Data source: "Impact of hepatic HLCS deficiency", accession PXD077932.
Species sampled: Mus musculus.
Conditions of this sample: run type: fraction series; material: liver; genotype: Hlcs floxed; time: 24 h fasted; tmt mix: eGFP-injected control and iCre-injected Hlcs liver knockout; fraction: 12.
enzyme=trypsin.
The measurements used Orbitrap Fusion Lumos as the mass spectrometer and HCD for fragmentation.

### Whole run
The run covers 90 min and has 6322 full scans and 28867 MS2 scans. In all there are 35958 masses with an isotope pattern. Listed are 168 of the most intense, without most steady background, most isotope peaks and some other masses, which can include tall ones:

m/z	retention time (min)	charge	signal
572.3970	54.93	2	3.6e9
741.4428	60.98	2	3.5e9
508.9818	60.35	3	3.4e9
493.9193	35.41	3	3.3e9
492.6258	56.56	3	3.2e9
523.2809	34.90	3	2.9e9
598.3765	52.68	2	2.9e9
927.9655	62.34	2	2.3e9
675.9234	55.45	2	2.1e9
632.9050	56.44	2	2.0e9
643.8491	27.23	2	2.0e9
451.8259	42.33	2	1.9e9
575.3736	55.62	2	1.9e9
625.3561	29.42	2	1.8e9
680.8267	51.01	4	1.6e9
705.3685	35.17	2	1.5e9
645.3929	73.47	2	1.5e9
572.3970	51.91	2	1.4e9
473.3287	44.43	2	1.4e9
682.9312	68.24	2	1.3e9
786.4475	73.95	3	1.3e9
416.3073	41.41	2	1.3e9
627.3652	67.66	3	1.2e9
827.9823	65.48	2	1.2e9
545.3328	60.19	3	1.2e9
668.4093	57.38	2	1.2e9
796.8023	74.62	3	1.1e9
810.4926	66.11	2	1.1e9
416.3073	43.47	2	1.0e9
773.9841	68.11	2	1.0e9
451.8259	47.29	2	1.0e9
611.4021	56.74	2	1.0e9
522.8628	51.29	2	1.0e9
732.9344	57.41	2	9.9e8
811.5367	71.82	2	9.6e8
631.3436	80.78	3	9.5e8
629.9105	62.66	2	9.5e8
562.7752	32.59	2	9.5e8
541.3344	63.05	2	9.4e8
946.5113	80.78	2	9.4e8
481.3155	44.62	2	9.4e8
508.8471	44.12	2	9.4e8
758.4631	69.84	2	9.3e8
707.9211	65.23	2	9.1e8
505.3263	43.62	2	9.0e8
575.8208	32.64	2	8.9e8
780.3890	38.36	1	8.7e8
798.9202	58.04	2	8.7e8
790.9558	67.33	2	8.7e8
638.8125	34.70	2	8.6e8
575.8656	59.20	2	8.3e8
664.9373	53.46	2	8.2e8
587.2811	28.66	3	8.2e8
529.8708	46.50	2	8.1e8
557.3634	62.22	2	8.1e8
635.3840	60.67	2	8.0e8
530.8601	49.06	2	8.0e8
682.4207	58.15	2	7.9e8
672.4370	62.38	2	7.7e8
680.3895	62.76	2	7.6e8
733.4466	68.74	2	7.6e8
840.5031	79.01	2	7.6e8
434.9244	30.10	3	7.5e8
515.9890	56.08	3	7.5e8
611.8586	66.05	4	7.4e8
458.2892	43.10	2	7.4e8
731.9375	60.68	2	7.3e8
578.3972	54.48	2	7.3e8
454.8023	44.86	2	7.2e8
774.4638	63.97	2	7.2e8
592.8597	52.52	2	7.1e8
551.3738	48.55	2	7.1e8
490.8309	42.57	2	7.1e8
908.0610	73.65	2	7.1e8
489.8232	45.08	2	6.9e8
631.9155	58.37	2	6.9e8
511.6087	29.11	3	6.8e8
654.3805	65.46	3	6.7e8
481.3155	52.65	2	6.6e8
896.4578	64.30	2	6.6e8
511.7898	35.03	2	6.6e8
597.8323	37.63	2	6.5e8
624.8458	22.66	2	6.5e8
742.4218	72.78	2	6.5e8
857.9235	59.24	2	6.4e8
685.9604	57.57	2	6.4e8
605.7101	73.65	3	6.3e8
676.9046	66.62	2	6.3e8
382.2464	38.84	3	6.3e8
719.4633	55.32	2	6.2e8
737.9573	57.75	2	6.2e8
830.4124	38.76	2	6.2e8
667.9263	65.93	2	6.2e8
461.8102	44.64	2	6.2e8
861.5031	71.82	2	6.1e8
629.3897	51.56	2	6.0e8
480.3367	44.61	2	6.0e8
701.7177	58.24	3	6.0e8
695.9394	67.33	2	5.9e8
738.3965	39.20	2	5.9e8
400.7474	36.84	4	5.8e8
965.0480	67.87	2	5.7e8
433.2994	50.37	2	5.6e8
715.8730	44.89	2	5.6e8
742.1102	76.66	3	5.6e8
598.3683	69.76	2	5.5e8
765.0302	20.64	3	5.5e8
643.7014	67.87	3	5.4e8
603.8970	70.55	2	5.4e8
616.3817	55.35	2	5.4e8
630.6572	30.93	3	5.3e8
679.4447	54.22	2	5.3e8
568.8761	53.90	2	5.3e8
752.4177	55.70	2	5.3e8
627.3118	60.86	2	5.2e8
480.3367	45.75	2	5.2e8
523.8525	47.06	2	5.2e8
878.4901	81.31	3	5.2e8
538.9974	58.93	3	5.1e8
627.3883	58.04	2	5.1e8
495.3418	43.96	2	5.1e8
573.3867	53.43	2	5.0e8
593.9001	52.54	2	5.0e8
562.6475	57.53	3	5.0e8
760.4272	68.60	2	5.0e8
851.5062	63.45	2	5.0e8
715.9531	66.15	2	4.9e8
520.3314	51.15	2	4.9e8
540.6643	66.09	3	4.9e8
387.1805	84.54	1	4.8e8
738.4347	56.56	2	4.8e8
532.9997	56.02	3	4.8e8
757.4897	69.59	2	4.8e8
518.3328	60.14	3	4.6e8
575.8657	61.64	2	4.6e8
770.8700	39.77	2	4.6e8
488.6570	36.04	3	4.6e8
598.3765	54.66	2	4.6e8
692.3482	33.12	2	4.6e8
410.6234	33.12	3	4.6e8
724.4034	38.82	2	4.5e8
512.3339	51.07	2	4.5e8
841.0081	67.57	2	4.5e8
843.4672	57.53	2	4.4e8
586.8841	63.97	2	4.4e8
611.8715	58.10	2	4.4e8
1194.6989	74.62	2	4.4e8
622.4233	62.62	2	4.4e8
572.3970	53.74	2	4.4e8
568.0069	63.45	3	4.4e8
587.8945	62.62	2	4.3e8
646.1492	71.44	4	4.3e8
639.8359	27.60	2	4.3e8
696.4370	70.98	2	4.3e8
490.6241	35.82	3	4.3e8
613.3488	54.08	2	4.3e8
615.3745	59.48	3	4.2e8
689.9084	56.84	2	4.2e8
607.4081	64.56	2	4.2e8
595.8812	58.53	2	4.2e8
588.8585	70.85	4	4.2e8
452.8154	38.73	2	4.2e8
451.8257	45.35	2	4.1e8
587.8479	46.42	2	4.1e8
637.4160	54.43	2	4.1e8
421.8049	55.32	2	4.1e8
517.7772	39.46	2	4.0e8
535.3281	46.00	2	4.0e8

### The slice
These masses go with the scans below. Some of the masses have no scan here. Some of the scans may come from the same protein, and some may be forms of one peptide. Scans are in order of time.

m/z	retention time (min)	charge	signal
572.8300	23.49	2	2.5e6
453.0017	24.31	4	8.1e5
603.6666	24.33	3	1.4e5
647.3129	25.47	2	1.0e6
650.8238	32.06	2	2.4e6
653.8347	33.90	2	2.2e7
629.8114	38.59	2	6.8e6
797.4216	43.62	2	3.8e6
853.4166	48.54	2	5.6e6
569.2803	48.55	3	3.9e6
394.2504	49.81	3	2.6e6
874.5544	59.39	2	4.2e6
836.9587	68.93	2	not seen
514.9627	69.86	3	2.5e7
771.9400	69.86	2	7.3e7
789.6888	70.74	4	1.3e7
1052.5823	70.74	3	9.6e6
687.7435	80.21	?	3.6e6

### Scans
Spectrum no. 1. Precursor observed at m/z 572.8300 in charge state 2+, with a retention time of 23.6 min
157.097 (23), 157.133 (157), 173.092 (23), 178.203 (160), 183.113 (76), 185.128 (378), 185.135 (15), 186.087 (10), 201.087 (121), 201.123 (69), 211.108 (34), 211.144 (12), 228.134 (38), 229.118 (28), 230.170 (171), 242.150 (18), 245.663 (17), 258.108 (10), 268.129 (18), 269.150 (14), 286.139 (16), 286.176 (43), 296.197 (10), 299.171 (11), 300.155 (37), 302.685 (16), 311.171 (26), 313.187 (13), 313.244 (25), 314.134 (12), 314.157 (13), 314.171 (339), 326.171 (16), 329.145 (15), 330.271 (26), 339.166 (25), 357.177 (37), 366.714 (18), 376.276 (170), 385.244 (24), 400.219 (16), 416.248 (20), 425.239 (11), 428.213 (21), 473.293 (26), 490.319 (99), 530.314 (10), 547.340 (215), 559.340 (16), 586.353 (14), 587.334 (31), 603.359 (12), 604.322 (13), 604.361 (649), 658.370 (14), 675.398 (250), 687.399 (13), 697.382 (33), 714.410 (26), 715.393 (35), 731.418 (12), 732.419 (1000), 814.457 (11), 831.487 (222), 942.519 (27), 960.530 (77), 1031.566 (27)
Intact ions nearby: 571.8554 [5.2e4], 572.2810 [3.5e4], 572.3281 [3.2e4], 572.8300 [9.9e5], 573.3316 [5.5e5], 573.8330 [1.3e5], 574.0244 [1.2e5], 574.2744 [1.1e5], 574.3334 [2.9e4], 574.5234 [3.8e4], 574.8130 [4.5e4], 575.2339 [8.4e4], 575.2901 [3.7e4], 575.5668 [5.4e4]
Top hit: IAEVGAGGNK(+229.16) [99%]
Interpreted peaks: {"732.419": "y6", "604.361": "y4", "185.128": "b2", "314.171": "b3", "675.398": "y5", "831.487": "y7", "547.340": "y3", "230.170": "intact tag", "376.276": "y1", "157.133": "a2", "201.087": "int. AE", "490.319": "y2", "960.530": "y8", "201.123": "int. EV-CO", "286.176": "a3", "228.134": "int. VGA", "300.155": "int. AEV", "357.177": "int. AEVG", "715.393": "y6-NH3", "211.108": "int. EV-H2O", "587.334": "y4-NH3", "229.118": "int. EV", "1031.566": "y9", "942.519": "y8-H2O", "473.293": "y2-NH3", "173.092": "int. AE-CO", "157.097": "int. VG", "416.248": "y7++", "366.714": "y6++", "268.129": "int. EVG-H2O", "286.139": "int. EVG", "658.370": "y5-NH3", "586.353": "y4-H2O", "814.457": "y7-NH3", "186.087": "int. GAG", "530.314": "y3-NH3"}

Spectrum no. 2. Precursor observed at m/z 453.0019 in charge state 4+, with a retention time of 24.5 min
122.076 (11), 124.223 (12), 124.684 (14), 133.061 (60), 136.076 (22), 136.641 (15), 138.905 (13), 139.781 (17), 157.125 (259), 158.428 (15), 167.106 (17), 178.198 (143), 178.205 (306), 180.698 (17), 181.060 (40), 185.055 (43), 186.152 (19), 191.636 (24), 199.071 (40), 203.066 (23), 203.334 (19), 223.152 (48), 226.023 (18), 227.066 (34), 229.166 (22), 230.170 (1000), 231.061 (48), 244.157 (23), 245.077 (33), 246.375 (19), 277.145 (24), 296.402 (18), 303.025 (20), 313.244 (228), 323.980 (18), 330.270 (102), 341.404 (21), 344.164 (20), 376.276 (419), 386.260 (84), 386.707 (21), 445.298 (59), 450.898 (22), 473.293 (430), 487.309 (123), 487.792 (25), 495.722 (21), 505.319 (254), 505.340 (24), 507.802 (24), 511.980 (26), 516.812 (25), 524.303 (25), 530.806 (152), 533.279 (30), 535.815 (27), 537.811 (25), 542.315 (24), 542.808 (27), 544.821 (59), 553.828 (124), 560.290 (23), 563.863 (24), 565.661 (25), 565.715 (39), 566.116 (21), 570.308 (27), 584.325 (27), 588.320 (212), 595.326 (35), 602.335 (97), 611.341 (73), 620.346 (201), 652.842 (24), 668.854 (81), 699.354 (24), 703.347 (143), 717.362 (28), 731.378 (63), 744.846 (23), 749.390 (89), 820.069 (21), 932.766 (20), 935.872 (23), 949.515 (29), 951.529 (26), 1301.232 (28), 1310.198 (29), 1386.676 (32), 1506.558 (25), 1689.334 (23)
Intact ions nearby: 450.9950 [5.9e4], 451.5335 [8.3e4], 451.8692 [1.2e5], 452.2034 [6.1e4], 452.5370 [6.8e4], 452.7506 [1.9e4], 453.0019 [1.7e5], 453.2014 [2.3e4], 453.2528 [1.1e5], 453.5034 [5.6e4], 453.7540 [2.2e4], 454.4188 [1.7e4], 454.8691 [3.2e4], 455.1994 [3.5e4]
Top hit: DK(+229.16)DDK(+229.16)EDEK(+229.16) [99%]
Interpreted peaks: {"230.170": "intact tag", "473.293": "b2", "376.276": "y1", "505.319": "y2", "588.320": "b3", "620.346": "y3", "530.806": "b5++", "703.347": "b4", "553.828": "y5++", "487.309": "y2-H2O", "602.335": "y3-H2O", "749.390": "y4", "668.854": "y7++", "611.341": "y6++", "731.378": "y4-H2O", "445.298": "a2", "544.821": "y5-H2O++", "231.061": "int. DD", "595.326": "b6++", "227.066": "int. ED-H2O", "245.077": "int. ED", "717.362": "b8++", "570.308": "b3-H2O", "652.842": "b7++", "244.157": "y2-H2O++", "203.066": "int. DD-CO"}

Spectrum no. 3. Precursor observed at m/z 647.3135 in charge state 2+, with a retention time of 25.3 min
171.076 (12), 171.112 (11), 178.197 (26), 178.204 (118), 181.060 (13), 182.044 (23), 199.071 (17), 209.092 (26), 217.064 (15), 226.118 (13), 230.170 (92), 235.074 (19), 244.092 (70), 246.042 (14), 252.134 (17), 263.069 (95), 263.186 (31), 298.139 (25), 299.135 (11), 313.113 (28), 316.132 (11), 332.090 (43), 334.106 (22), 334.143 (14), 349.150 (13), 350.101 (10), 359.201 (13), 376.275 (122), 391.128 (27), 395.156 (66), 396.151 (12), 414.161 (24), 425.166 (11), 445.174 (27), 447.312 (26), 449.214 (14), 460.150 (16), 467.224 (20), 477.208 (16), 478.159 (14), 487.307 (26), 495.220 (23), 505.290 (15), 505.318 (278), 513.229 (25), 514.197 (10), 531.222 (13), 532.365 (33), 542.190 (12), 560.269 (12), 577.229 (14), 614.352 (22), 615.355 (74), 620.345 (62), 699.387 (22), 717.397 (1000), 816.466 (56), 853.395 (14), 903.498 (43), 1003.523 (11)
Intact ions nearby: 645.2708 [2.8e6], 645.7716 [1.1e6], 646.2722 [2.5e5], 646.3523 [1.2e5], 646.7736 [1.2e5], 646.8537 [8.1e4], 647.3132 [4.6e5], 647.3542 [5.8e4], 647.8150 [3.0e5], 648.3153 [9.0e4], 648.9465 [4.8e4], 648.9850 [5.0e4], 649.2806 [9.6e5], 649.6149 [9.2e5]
Top hit: GADM(+15.99)SVPDEK(+229.16) [99%]
Interpreted peaks: {"717.397": "y4", "505.318": "y2", "376.275": "y1", "263.069": "int. DM(+15.99)", "230.170": "intact tag", "244.092": "b3", "620.345": "y3", "816.466": "y5", "903.498": "y6", "332.090": "int. DM(+15.99)S-H2O", "391.128": "b4", "487.307": "y2-H2O", "513.229": "b6-CH4SO", "414.161": "b5-CH4SO", "334.106": "int. ADM(+15.99)", "699.387": "y4-H2O", "235.074": "int. M(+15.99)S", "460.150": "b5-H2O", "217.064": "int. M(+15.99)S-H2O", "334.143": "int. M(+15.99)SV", "577.229": "b6", "478.159": "b5", "316.132": "int. M(+15.99)SV-H2O", "350.101": "int. DM(+15.99)S"}

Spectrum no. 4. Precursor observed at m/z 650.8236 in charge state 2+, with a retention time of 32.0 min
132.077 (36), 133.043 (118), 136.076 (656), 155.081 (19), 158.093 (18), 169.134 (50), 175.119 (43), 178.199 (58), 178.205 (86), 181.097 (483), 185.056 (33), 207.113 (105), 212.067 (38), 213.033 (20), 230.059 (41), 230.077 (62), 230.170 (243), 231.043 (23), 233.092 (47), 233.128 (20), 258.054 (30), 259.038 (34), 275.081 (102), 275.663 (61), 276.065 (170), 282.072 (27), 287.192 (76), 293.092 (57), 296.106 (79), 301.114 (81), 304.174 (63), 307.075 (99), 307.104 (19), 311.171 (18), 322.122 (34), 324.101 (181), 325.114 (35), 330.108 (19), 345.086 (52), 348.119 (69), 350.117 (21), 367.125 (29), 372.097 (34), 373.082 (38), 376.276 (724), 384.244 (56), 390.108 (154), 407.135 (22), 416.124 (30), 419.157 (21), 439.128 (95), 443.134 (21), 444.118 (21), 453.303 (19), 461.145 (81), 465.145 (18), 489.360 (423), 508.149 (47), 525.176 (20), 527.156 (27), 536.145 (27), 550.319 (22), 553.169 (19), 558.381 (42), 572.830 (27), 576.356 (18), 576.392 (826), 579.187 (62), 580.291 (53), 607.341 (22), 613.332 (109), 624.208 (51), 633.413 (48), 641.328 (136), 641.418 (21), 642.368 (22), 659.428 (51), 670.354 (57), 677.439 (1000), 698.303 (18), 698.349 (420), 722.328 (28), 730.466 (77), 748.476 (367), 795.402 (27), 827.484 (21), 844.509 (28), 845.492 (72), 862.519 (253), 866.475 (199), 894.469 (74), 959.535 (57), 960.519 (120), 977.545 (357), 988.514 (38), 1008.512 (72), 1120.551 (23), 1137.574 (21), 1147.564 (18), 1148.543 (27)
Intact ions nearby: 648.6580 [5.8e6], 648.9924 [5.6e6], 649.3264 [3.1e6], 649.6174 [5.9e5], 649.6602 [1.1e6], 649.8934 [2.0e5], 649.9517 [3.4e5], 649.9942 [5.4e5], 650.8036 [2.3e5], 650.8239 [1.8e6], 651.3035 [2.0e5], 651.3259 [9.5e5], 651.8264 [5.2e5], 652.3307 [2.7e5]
Top hit: YC(+57.02)DNATSLK(+229.16) [99%]
Interpreted peaks: {"677.439": "y4", "576.392": "y3", "376.276": "y1", "136.076": "immonium Y", "489.360": "y2", "748.476": "y5", "977.545": "y7", "862.519": "y6", "230.170": "intact tag", "324.101": "b2", "276.065": "int. C(+57.02)D", "390.108": "int. C(+57.02)DN", "960.519": "y7-NH3", "133.043": "immonium C(cam)", "439.128": "b3", "301.114": "int. DNA", "461.145": "int. C(+57.02)DNA", "296.106": "a2", "730.466": "y5-H2O", "845.492": "y6-NH3", "230.077": "int. DN", "959.535": "y7-H2O", "624.208": "b5", "659.428": "y4-H2O", "558.381": "y3-H2O", "844.509": "y6-H2O", "536.145": "b4-NH3", "1120.551": "y8-NH3", "1137.574": "y8", "525.176": "a4", "553.169": "b4"}

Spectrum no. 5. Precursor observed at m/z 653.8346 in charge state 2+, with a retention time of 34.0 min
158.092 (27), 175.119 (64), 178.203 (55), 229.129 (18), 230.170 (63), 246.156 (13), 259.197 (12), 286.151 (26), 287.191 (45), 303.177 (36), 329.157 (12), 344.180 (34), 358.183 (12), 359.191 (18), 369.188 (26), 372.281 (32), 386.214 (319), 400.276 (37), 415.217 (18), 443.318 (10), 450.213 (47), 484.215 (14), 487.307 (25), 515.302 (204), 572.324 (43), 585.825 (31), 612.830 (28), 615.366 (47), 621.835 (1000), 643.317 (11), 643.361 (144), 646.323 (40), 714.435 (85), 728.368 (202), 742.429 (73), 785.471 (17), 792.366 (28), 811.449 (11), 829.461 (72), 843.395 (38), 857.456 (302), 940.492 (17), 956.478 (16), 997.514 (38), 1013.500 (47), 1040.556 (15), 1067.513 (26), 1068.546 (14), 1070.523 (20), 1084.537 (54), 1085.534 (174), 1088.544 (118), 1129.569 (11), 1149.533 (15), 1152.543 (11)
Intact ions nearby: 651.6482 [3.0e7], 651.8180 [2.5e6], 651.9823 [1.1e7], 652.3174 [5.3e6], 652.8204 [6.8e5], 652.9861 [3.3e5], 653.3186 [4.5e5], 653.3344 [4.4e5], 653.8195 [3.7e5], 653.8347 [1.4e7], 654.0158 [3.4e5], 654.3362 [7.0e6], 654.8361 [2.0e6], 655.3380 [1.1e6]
Top hit: (+229.16)-GLDGAVDM(+15.99)GAR [99%]
Interpreted peaks: {"621.835": "parent-CH4SO++", "386.214": "y4-CH4SO", "857.456": "b7", "515.302": "b3", "728.368": "y8-CH4SO", "643.361": "b5", "714.435": "a6", "742.429": "b6", "829.461": "a7", "175.119": "y1", "230.170": "intact tag", "450.213": "y4", "615.366": "a5", "287.191": "b1", "572.324": "b4", "843.395": "y9-CH4SO", "997.514": "b9-CH4SO", "400.276": "b2", "303.177": "y3", "372.281": "a2", "792.366": "y8", "158.092": "y1-NH3", "286.151": "y3-NH3", "487.307": "a3", "229.129": "y2-NH3", "940.492": "b8-CH4SO", "956.478": "y10-CH4SO", "1068.546": "b10-CH4SO", "246.156": "y2", "259.197": "a1"}

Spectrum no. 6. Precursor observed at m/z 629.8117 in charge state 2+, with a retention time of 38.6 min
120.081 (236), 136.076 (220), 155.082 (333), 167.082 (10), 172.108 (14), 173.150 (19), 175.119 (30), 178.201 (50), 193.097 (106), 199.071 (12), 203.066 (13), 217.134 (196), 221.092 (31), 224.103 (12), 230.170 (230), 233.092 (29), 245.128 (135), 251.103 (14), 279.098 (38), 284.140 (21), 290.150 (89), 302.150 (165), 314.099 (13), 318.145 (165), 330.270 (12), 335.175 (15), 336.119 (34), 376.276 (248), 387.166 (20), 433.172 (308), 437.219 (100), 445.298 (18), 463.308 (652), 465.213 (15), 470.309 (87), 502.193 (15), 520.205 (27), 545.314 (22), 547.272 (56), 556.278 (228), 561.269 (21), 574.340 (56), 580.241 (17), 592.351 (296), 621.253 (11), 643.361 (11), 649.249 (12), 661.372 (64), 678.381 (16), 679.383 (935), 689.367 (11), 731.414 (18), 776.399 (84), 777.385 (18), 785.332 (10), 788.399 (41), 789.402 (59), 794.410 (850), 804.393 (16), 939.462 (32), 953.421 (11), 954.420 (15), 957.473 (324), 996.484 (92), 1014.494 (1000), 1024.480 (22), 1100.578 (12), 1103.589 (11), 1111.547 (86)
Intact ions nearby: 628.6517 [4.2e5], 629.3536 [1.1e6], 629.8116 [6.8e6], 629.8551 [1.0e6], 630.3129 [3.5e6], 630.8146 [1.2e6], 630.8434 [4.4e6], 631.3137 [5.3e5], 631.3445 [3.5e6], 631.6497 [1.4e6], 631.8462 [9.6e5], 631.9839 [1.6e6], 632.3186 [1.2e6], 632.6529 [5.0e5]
Top hit: FPGYDSESK(+229.16) [99%]
Interpreted peaks: {"1014.494": "y7", "679.383": "y4", "794.410": "y5", "463.308": "y2", "155.082": "int. PG", "957.473": "y6", "433.172": "int. PGYD", "592.351": "y3", "376.276": "y1", "120.081": "immonium F", "230.170": "intact tag", "556.278": "y8++", "136.076": "immonium Y", "217.134": "a2", "318.145": "int. PGY", "302.150": "b3", "245.128": "b2", "193.097": "int. GY-CO", "437.219": "a4", "996.484": "y7-H2O", "1111.547": "y8", "776.399": "y5-H2O", "661.372": "y4-H2O", "547.272": "y8-H2O++", "574.340": "y3-H2O", "279.098": "int. YD", "336.119": "int. GYD", "939.462": "y6-H2O", "221.092": "int. GY", "520.205": "int. PGYDS", "284.140": "b3-H2O", "445.298": "y2-H2O", "777.385": "y5-NH3", "580.241": "b5", "465.213": "b4", "251.103": "int. YD-CO", "203.066": "int. DS", "649.249": "int. PGYDSE"}

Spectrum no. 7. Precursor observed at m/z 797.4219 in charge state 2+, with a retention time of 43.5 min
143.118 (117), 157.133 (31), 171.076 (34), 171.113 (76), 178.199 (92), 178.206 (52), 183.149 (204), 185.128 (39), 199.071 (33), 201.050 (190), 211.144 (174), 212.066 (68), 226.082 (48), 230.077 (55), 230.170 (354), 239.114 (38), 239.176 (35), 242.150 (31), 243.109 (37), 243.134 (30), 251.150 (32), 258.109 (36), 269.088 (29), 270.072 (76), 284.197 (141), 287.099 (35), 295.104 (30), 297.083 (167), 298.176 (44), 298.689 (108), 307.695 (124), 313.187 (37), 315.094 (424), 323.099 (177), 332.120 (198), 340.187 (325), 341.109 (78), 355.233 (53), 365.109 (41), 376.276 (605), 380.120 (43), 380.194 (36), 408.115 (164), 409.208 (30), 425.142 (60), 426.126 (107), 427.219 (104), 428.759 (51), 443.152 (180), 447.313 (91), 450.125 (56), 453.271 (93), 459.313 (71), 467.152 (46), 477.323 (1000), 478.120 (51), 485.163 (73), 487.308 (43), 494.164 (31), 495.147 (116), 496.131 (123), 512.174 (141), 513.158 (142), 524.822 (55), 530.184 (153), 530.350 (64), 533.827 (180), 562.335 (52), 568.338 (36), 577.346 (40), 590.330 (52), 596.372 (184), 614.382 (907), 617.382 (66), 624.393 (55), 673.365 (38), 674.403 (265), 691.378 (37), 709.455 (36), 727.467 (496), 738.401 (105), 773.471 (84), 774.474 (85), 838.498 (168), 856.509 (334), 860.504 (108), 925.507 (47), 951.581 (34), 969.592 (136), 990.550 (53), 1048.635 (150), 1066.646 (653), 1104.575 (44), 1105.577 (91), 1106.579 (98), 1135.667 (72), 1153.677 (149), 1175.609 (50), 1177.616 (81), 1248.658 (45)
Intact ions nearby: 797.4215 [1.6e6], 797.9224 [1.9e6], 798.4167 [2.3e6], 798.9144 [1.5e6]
Top hit: GILAADESVGSM(+15.99)AK(+229.16) [30%]; else other [70%]
Interpreted peaks: {"376.276": "y1", "230.170": "intact tag", "674.403": "y5-CH4SO", "284.197": "b3", "143.118": "a2", "860.504": "y7-CH4SO", "738.401": "y5", "447.313": "y2", "773.471": "y6-CH4SO", "171.113": "b2", "617.382": "y4-CH4SO", "530.350": "y3-CH4SO", "355.233": "b4", "1175.609": "y10-CH4SO", "1104.575": "y9-CH4SO"}

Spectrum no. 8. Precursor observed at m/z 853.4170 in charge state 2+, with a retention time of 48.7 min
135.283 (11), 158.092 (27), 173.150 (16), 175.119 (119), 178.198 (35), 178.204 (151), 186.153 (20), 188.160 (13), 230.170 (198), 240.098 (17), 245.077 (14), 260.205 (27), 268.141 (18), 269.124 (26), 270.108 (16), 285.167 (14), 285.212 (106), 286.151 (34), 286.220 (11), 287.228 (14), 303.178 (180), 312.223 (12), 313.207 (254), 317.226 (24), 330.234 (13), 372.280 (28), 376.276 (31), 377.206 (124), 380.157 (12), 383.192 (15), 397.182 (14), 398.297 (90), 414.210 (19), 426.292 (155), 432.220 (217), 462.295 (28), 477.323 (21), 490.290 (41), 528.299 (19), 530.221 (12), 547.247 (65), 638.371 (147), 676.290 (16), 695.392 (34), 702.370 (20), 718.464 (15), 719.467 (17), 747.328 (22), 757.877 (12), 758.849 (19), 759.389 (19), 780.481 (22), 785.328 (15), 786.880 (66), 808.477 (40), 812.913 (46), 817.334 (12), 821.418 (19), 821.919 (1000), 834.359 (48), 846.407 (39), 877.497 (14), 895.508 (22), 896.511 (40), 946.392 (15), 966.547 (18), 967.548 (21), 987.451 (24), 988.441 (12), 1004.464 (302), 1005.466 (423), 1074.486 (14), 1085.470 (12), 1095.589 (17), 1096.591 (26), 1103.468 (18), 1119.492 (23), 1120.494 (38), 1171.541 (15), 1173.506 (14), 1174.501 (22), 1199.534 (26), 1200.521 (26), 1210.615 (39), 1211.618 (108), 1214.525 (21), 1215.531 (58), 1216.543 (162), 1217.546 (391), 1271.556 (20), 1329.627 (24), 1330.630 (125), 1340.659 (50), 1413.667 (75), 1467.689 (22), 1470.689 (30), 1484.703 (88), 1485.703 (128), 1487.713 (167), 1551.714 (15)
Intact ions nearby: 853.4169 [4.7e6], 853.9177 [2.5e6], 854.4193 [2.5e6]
Top hit: (+229.16)-M(+15.99)LPDGLSAEDEQR [99%]
Interpreted peaks: {"1004.464": "y9", "432.220": "y3", "230.170": "intact tag", "303.178": "y2", "1216.543": "y11", "426.292": "b2-CH4SO", "638.371": "b4-CH4SO", "377.206": "b1", "175.119": "y1", "547.247": "y4", "834.359": "y7", "490.290": "b2", "808.477": "b6-CH4SO", "1210.615": "b10-CH4SO", "695.392": "b5-CH4SO", "286.151": "y2-NH3", "462.295": "a2", "158.092": "y1-NH3", "1329.627": "y12", "1119.492": "y10", "895.508": "b7-CH4SO", "747.328": "y6", "967.548": "b8-CH4SO isotope", "702.370": "b4", "414.210": "y3-H2O", "821.418": "parent-CH4SO++", "759.389": "b5", "966.547": "b8-CH4SO", "1095.589": "b9-CH4SO", "676.290": "y5", "270.108": "int. PDG", "383.192": "int. LPDG", "285.167": "y2-H2O", "817.334": "y7-NH3", "530.221": "y4-NH3"}

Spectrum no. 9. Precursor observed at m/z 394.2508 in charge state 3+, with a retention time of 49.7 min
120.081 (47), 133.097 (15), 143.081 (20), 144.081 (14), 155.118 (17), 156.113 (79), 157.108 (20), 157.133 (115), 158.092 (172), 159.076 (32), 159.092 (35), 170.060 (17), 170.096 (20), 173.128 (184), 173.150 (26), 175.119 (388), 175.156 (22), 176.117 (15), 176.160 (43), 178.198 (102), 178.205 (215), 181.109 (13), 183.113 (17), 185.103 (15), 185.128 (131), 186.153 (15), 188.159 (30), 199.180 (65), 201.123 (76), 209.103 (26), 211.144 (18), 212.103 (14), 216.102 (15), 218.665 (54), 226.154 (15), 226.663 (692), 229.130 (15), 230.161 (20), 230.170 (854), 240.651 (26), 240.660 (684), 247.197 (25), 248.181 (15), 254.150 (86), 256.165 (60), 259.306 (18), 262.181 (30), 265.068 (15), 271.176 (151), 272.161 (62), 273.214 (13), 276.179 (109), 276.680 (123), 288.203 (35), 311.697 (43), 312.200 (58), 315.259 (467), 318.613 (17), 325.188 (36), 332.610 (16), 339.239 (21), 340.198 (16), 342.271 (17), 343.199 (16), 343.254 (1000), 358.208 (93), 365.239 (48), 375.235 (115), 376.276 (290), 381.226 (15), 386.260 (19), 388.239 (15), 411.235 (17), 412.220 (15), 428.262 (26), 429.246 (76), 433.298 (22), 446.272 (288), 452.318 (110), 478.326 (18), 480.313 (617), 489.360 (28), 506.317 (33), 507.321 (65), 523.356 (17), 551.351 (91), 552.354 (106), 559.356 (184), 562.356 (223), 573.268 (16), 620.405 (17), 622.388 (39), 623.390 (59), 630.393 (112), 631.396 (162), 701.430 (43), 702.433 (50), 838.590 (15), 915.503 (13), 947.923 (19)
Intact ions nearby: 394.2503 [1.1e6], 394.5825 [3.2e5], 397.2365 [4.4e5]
Top hit: (+229.16)-IHAALASLR [99%]
Interpreted peaks: {"343.254": "b1", "230.170": "intact tag", "240.660": "b2++", "480.313": "b2", "315.259": "a1", "175.119": "y1", "446.272": "y4", "559.356": "y5", "173.128": "int. SL-CO", "158.092": "y1-NH3", "271.176": "y2-NH3", "185.128": "int. AL", "375.235": "y3", "157.133": "int. AL-CO", "630.393": "y6", "452.318": "a2", "276.179": "b3++", "358.208": "y3-NH3", "551.351": "b3", "254.150": "int. LAS-H2O", "201.123": "int. SL", "429.246": "y4-NH3", "272.161": "int. LAS", "256.165": "int. AAL", "701.430": "y7", "311.697": "b4++", "622.388": "b4", "288.203": "y2", "159.076": "int. AS", "209.103": "int. HA", "428.262": "y4-H2O", "143.081": "int. AA", "157.108": "y1-H2O", "183.113": "int. SL-H2O", "411.235": "y8-NH3++", "523.356": "a3", "343.199": "int. ALAS", "181.109": "int. HA-CO"}

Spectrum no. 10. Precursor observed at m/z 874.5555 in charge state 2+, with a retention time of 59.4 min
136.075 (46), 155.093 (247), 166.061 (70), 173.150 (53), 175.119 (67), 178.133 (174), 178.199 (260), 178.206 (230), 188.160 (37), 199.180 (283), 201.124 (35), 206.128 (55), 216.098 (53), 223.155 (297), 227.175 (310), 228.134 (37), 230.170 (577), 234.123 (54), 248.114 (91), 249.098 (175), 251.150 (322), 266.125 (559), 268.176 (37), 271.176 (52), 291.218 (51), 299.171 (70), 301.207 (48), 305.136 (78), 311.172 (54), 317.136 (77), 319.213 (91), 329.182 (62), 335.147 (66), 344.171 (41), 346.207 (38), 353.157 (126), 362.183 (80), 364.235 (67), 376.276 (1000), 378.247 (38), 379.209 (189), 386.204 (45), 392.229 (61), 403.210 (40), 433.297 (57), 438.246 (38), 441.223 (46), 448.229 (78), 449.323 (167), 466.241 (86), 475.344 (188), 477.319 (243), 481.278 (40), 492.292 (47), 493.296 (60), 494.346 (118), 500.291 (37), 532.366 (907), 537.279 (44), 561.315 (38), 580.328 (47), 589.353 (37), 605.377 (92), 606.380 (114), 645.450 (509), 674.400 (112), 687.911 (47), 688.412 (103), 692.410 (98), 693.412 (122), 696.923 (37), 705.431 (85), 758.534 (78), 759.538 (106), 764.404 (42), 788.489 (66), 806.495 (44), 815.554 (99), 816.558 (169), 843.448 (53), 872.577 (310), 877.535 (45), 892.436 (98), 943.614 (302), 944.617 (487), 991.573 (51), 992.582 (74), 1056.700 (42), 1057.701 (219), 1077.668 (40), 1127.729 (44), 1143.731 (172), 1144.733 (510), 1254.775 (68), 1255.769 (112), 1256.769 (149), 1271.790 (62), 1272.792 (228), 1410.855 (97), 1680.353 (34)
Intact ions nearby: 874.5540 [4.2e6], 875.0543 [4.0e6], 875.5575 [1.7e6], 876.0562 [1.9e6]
Top hit: LLIHQSLAGGIIGVK(+229.16) [99%]
Interpreted peaks: {"376.276": "y1", "532.366": "y3", "230.170": "intact tag", "645.450": "y4", "872.577": "y7", "227.175": "b2", "943.614": "y8", "199.180": "a2", "477.319": "b4", "379.209": "int. IHQ", "475.344": "y2", "1143.731": "y10", "449.323": "a4", "353.157": "int. HQS", "674.400": "b6-H2O", "815.554": "y6", "692.410": "b6", "605.377": "b5", "466.241": "int. IHQS", "758.534": "y5", "299.171": "int. LAGG", "364.235": "int. LIH", "335.147": "int. HQS-H2O", "329.182": "int. QSL", "1271.790": "y11", "311.172": "int. QSL-H2O", "492.292": "int. LIHQ", "1056.700": "y9", "228.134": "int. GGI"}

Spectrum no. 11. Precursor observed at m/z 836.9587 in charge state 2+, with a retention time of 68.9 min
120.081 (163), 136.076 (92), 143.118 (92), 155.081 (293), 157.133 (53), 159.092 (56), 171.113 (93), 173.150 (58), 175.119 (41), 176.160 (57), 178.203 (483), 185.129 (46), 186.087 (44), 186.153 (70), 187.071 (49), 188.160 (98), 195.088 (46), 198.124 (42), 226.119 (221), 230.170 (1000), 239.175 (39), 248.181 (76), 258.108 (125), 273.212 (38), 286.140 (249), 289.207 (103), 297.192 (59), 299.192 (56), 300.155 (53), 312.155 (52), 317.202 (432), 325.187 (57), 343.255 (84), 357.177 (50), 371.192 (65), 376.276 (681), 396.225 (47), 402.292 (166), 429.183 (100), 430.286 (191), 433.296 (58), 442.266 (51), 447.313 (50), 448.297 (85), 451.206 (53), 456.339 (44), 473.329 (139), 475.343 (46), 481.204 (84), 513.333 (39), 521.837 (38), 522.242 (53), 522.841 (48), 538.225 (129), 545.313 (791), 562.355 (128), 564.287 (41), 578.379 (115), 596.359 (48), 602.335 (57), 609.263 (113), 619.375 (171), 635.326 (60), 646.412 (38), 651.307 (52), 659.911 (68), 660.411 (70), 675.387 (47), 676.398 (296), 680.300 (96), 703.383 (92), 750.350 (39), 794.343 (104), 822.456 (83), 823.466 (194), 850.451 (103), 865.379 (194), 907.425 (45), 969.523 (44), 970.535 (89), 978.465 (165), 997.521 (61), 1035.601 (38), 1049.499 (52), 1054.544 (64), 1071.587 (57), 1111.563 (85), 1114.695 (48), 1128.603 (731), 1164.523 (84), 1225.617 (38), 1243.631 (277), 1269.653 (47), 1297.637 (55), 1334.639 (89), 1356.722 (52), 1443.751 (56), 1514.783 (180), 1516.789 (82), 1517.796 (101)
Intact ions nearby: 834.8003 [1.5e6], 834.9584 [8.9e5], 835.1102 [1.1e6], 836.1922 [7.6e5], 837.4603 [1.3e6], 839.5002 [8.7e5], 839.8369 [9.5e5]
Top hit: (+229.16)-SIN(+0.98)GTFFGGWK(+229.16) [99%]
Interpreted peaks: {"230.170": "intact tag", "545.313": "b3", "1128.603": "y8", "376.276": "y1", "317.202": "b1", "676.398": "y4", "1243.631": "y9", "286.140": "int. IN(+0.98)G", "823.466": "y5", "430.286": "b2", "619.375": "y3", "402.292": "a2", "120.081": "immonium F", "562.355": "y2", "850.451": "b6", "289.207": "a1", "703.383": "b5", "970.535": "y6", "1111.563": "b9", "822.456": "a6", "1054.544": "b8", "997.521": "b7", "602.335": "b4", "1071.587": "y7", "159.092": "immonium W", "1297.637": "b10", "1356.722": "y10", "675.387": "a5", "1269.653": "a10", "969.523": "a7", "1225.617": "y9-H2O"}

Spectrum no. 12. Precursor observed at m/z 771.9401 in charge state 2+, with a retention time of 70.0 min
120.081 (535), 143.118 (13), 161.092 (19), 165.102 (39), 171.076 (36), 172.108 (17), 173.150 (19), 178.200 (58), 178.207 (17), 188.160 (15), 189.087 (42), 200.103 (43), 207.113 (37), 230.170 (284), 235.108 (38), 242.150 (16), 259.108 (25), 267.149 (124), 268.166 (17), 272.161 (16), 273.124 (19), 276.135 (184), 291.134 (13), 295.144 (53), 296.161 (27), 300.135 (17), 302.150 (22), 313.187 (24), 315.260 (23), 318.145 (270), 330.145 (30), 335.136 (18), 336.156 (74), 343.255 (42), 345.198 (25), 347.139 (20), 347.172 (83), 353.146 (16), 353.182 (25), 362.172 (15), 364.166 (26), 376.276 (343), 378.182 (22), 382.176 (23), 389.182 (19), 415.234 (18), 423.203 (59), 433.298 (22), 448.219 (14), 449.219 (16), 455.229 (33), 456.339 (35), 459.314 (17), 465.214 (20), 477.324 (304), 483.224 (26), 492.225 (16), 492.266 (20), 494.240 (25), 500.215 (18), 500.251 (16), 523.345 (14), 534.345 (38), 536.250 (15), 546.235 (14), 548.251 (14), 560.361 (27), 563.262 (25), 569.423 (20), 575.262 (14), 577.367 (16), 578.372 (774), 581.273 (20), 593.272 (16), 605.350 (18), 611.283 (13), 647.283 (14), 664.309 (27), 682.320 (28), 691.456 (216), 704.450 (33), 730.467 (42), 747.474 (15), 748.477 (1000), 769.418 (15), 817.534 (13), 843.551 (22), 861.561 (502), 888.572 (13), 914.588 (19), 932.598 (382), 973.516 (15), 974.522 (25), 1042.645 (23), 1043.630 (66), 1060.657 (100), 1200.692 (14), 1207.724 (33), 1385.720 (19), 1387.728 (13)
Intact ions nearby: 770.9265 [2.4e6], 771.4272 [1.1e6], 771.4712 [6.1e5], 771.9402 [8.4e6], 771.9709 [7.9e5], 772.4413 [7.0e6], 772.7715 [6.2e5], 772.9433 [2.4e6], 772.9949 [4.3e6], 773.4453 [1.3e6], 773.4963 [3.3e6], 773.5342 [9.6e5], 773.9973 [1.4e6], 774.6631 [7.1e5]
Top hit: TSFFQALGITTK(+229.16) [99%]
Interpreted peaks: {"748.477": "y5", "578.372": "y3", "120.081": "immonium F", "861.561": "y6", "932.598": "y7", "376.276": "y1", "477.324": "y2", "230.170": "intact tag", "318.145": "b3-H2O", "691.456": "y4", "276.135": "int. FQ", "267.149": "int. FF-CO", "1060.657": "y8", "347.172": "int. FQA", "336.156": "b3", "1043.630": "y8-NH3", "423.203": "int. FFQ", "295.144": "int. FF", "200.103": "int. QA", "730.467": "y5-H2O", "189.087": "b2", "235.108": "int. SF", "207.113": "int. SF-CO", "171.076": "b2-H2O", "1207.724": "y9", "455.229": "a4", "682.320": "b6", "560.361": "y3-H2O", "664.309": "b6-H2O", "483.224": "b4", "364.166": "int. SFF-H2O", "494.240": "int. FFQA", "313.187": "int. QAL", "1042.645": "y8-H2O", "382.176": "int. SFF", "843.551": "y6-H2O", "465.214": "b4-H2O", "161.092": "a2", "914.588": "y7-H2O", "459.314": "y2-H2O", "172.108": "int. QA-CO", "272.161": "int. GIT", "242.150": "int. ALG", "593.272": "b5-H2O", "611.283": "b5"}

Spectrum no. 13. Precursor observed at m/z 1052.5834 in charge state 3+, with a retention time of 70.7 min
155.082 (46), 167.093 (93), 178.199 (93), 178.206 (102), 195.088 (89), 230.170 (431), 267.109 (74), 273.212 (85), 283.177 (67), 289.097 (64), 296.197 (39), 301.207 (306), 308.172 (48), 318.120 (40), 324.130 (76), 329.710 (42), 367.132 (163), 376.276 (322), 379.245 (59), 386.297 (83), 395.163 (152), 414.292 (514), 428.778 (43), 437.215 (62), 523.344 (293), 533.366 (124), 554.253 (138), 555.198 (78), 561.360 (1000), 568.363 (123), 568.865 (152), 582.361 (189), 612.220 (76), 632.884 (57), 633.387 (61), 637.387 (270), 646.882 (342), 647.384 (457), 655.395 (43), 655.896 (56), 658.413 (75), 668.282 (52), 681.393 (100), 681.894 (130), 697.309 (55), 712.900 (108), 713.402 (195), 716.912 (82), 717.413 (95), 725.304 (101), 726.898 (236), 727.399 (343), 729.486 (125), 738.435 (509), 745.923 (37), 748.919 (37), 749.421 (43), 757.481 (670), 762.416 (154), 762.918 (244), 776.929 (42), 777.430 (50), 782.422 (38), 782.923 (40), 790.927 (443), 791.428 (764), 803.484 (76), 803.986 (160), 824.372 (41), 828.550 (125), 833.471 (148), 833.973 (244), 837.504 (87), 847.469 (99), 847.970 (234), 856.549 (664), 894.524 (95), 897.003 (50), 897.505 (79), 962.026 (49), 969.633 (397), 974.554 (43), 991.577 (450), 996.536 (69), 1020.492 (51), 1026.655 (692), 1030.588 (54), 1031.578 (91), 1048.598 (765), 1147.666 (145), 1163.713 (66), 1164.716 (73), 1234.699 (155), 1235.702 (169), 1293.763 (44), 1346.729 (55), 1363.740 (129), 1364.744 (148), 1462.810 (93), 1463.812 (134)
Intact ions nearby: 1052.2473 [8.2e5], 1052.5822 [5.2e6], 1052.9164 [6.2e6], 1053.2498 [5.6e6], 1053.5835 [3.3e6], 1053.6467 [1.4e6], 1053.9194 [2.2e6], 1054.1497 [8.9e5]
Top hit: (+229.16)-ALFPVVLGHEC(+57.02)AGIVESVGPGVTNFK(+229.16) [99%]
Interpreted peaks: {"561.360": "b3", "1048.598": "y8", "791.428": "b13++ isotope", "1026.655": "b8", "757.481": "b5", "856.549": "b6", "414.292": "b2", "738.435": "y4", "647.384": "b10++ isotope", "991.577": "y7", "790.927": "b13++", "230.170": "intact tag", "969.633": "b7", "727.399": "b11++ isotope", "646.882": "b10++", "376.276": "y1", "301.207": "b1", "523.344": "y2", "637.387": "y3", "762.918": "b12++ isotope", "726.898": "b11++", "582.361": "b9++", "1235.702": "y10 isotope", "1234.699": "y10", "762.416": "b12++", "1364.744": "y11 isotope", "1147.666": "y9", "1463.812": "y12 isotope", "1363.740": "y11", "828.550": "a6", "729.486": "a5", "533.366": "a3", "847.469": "b14++", "894.524": "y6", "167.093": "int. GH-CO", "1462.810": "y12", "1031.578": "y8-NH3", "195.088": "int. GH", "837.504": "y5", "273.212": "a1", "386.297": "a2", "897.505": "b15++ isotope", "324.130": "int. GHE", "658.413": "b4", "267.109": "int. HE", "1164.716": "b9 isotope", "1163.713": "b9", "289.097": "int. C(+57.02)AG", "437.215": "int. LGHE", "1030.588": "y8-H2O", "897.003": "b15++", "308.172": "int. LGH", "155.082": "int. GP", "974.554": "y7-NH3", "296.197": "int. PVV"}

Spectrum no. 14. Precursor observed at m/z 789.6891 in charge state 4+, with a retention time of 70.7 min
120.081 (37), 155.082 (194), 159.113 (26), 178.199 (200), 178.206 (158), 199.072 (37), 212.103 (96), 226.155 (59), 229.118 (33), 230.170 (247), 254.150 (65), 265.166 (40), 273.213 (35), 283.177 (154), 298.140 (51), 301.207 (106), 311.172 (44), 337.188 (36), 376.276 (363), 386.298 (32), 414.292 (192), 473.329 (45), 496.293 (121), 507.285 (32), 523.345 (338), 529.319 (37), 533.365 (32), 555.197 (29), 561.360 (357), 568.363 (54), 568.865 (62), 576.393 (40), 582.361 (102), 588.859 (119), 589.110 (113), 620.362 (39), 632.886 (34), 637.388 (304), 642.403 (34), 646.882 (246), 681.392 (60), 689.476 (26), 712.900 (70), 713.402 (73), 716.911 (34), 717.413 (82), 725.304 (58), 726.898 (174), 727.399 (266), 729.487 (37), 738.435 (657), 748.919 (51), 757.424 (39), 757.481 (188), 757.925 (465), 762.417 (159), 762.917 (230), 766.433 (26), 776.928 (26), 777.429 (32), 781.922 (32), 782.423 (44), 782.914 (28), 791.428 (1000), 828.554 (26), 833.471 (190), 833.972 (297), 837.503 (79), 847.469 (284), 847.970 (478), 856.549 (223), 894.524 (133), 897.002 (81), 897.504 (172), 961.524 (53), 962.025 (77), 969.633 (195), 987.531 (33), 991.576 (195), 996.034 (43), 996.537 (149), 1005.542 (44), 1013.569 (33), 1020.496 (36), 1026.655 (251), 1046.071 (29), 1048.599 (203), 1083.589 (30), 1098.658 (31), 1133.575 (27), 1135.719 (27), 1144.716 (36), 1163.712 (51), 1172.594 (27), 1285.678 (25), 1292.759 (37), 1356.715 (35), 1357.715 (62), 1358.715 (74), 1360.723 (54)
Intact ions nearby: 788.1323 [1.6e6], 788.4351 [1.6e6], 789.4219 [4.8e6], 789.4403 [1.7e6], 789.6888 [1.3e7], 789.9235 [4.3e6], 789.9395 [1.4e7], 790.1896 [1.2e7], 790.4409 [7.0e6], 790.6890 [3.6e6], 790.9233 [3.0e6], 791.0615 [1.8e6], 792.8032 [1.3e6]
The same neutral mass as scan 13, in a different charge state and at about the same time. The peaks in common include scan 13's y1, y2, y3, y4, y5, y6, y7 and y8.
Top hit: (+229.16)-ALFPVVLGHEC(+57.02)AGIVESVGPGVTNFK(+229.16) [99%]
Interpreted peaks: {"738.435": "y4", "847.970": "b14++ isotope", "376.276": "y1", "561.360": "b3", "523.345": "y2", "637.388": "y3", "847.469": "b14++", "727.399": "b11++ isotope", "1026.655": "b8", "230.170": "intact tag", "646.882": "b10++", "762.917": "b12++ isotope", "856.549": "b6", "1048.599": "y8", "969.633": "b7", "991.576": "y7", "155.082": "int. GP", "414.292": "b2", "757.481": "b5", "726.898": "b11++", "897.504": "b15++ isotope", "762.417": "b12++", "894.524": "y6", "496.293": "y7++", "301.207": "b1", "582.361": "b9++", "212.103": "int. GPG", "897.002": "b15++", "837.503": "y5", "962.025": "b16++ isotope", "254.150": "int. VGP", "961.524": "b16++", "1163.712": "b9", "311.172": "int. VGPG", "782.423": "b13-H2O++ isotope", "996.034": "b17-H2O++", "620.362": "y3-NH3", "120.081": "immonium F", "729.487": "a5", "1292.759": "b10", "273.213": "a1", "229.118": "int. VE", "781.922": "b13-H2O++", "533.365": "a3", "386.298": "a2", "1135.719": "a9", "828.554": "a6"}

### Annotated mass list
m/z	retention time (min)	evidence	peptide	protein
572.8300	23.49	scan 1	IAEVGAGGNK(+229.16)	Pura
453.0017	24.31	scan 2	DK(+229.16)DDK(+229.16)EDEK(+229.16)	Ddx46
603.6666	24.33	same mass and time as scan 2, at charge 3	DK(+229.16)DDK(+229.16)EDEK(+229.16)	Ddx46
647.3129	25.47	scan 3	GADM(+15.99)SVPDEK(+229.16)	Ankfy1
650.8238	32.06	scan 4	YC(+57.02)DNATSLK(+229.16)	Cybb
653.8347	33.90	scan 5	(+229.16)-GLDGAVDM(+15.99)GAR	Aldh16a1
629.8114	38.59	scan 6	FPGYDSESK(+229.16)	Rpl5
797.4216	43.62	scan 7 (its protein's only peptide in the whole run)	GILAADESVGSM(+15.99)AK(+229.16) (only a guess)	Aldoc, if the peptide is right (rests on one peptide)
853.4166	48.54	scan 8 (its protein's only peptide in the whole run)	(+229.16)-M(+15.99)LPDGLSAEDEQR	Nudt8 (rests on one peptide)
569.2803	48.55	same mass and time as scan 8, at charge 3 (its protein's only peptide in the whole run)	(+229.16)-M(+15.99)LPDGLSAEDEQR	Nudt8 (rests on one peptide)
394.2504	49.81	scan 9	(+229.16)-IHAALASLR	Ttc39c
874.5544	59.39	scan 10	LLIHQSLAGGIIGVK(+229.16)	Hnrnpk
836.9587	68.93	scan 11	(+229.16)-SIN(+0.98)GTFFGGWK(+229.16)	Adh4
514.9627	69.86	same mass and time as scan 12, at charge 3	TSFFQALGITTK(+229.16)	Rplp0
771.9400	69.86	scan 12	TSFFQALGITTK(+229.16)	Rplp0
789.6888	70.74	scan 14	(+229.16)-ALFPVVLGHEC(+57.02)AGIVESVGPGVTNFK(+229.16)	Adh4
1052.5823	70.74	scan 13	(+229.16)-ALFPVVLGHEC(+57.02)AGIVESVGPGVTNFK(+229.16)	Adh4
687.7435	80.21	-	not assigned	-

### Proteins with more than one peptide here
- Scans 11, 13 and 14: 2 peptides of All-trans-retinol dehydrogenase [NAD(+)] ADH4 (Adh4, Q9QYY9). These scans cover residues 60-85 and 316-326 of its 377 residues.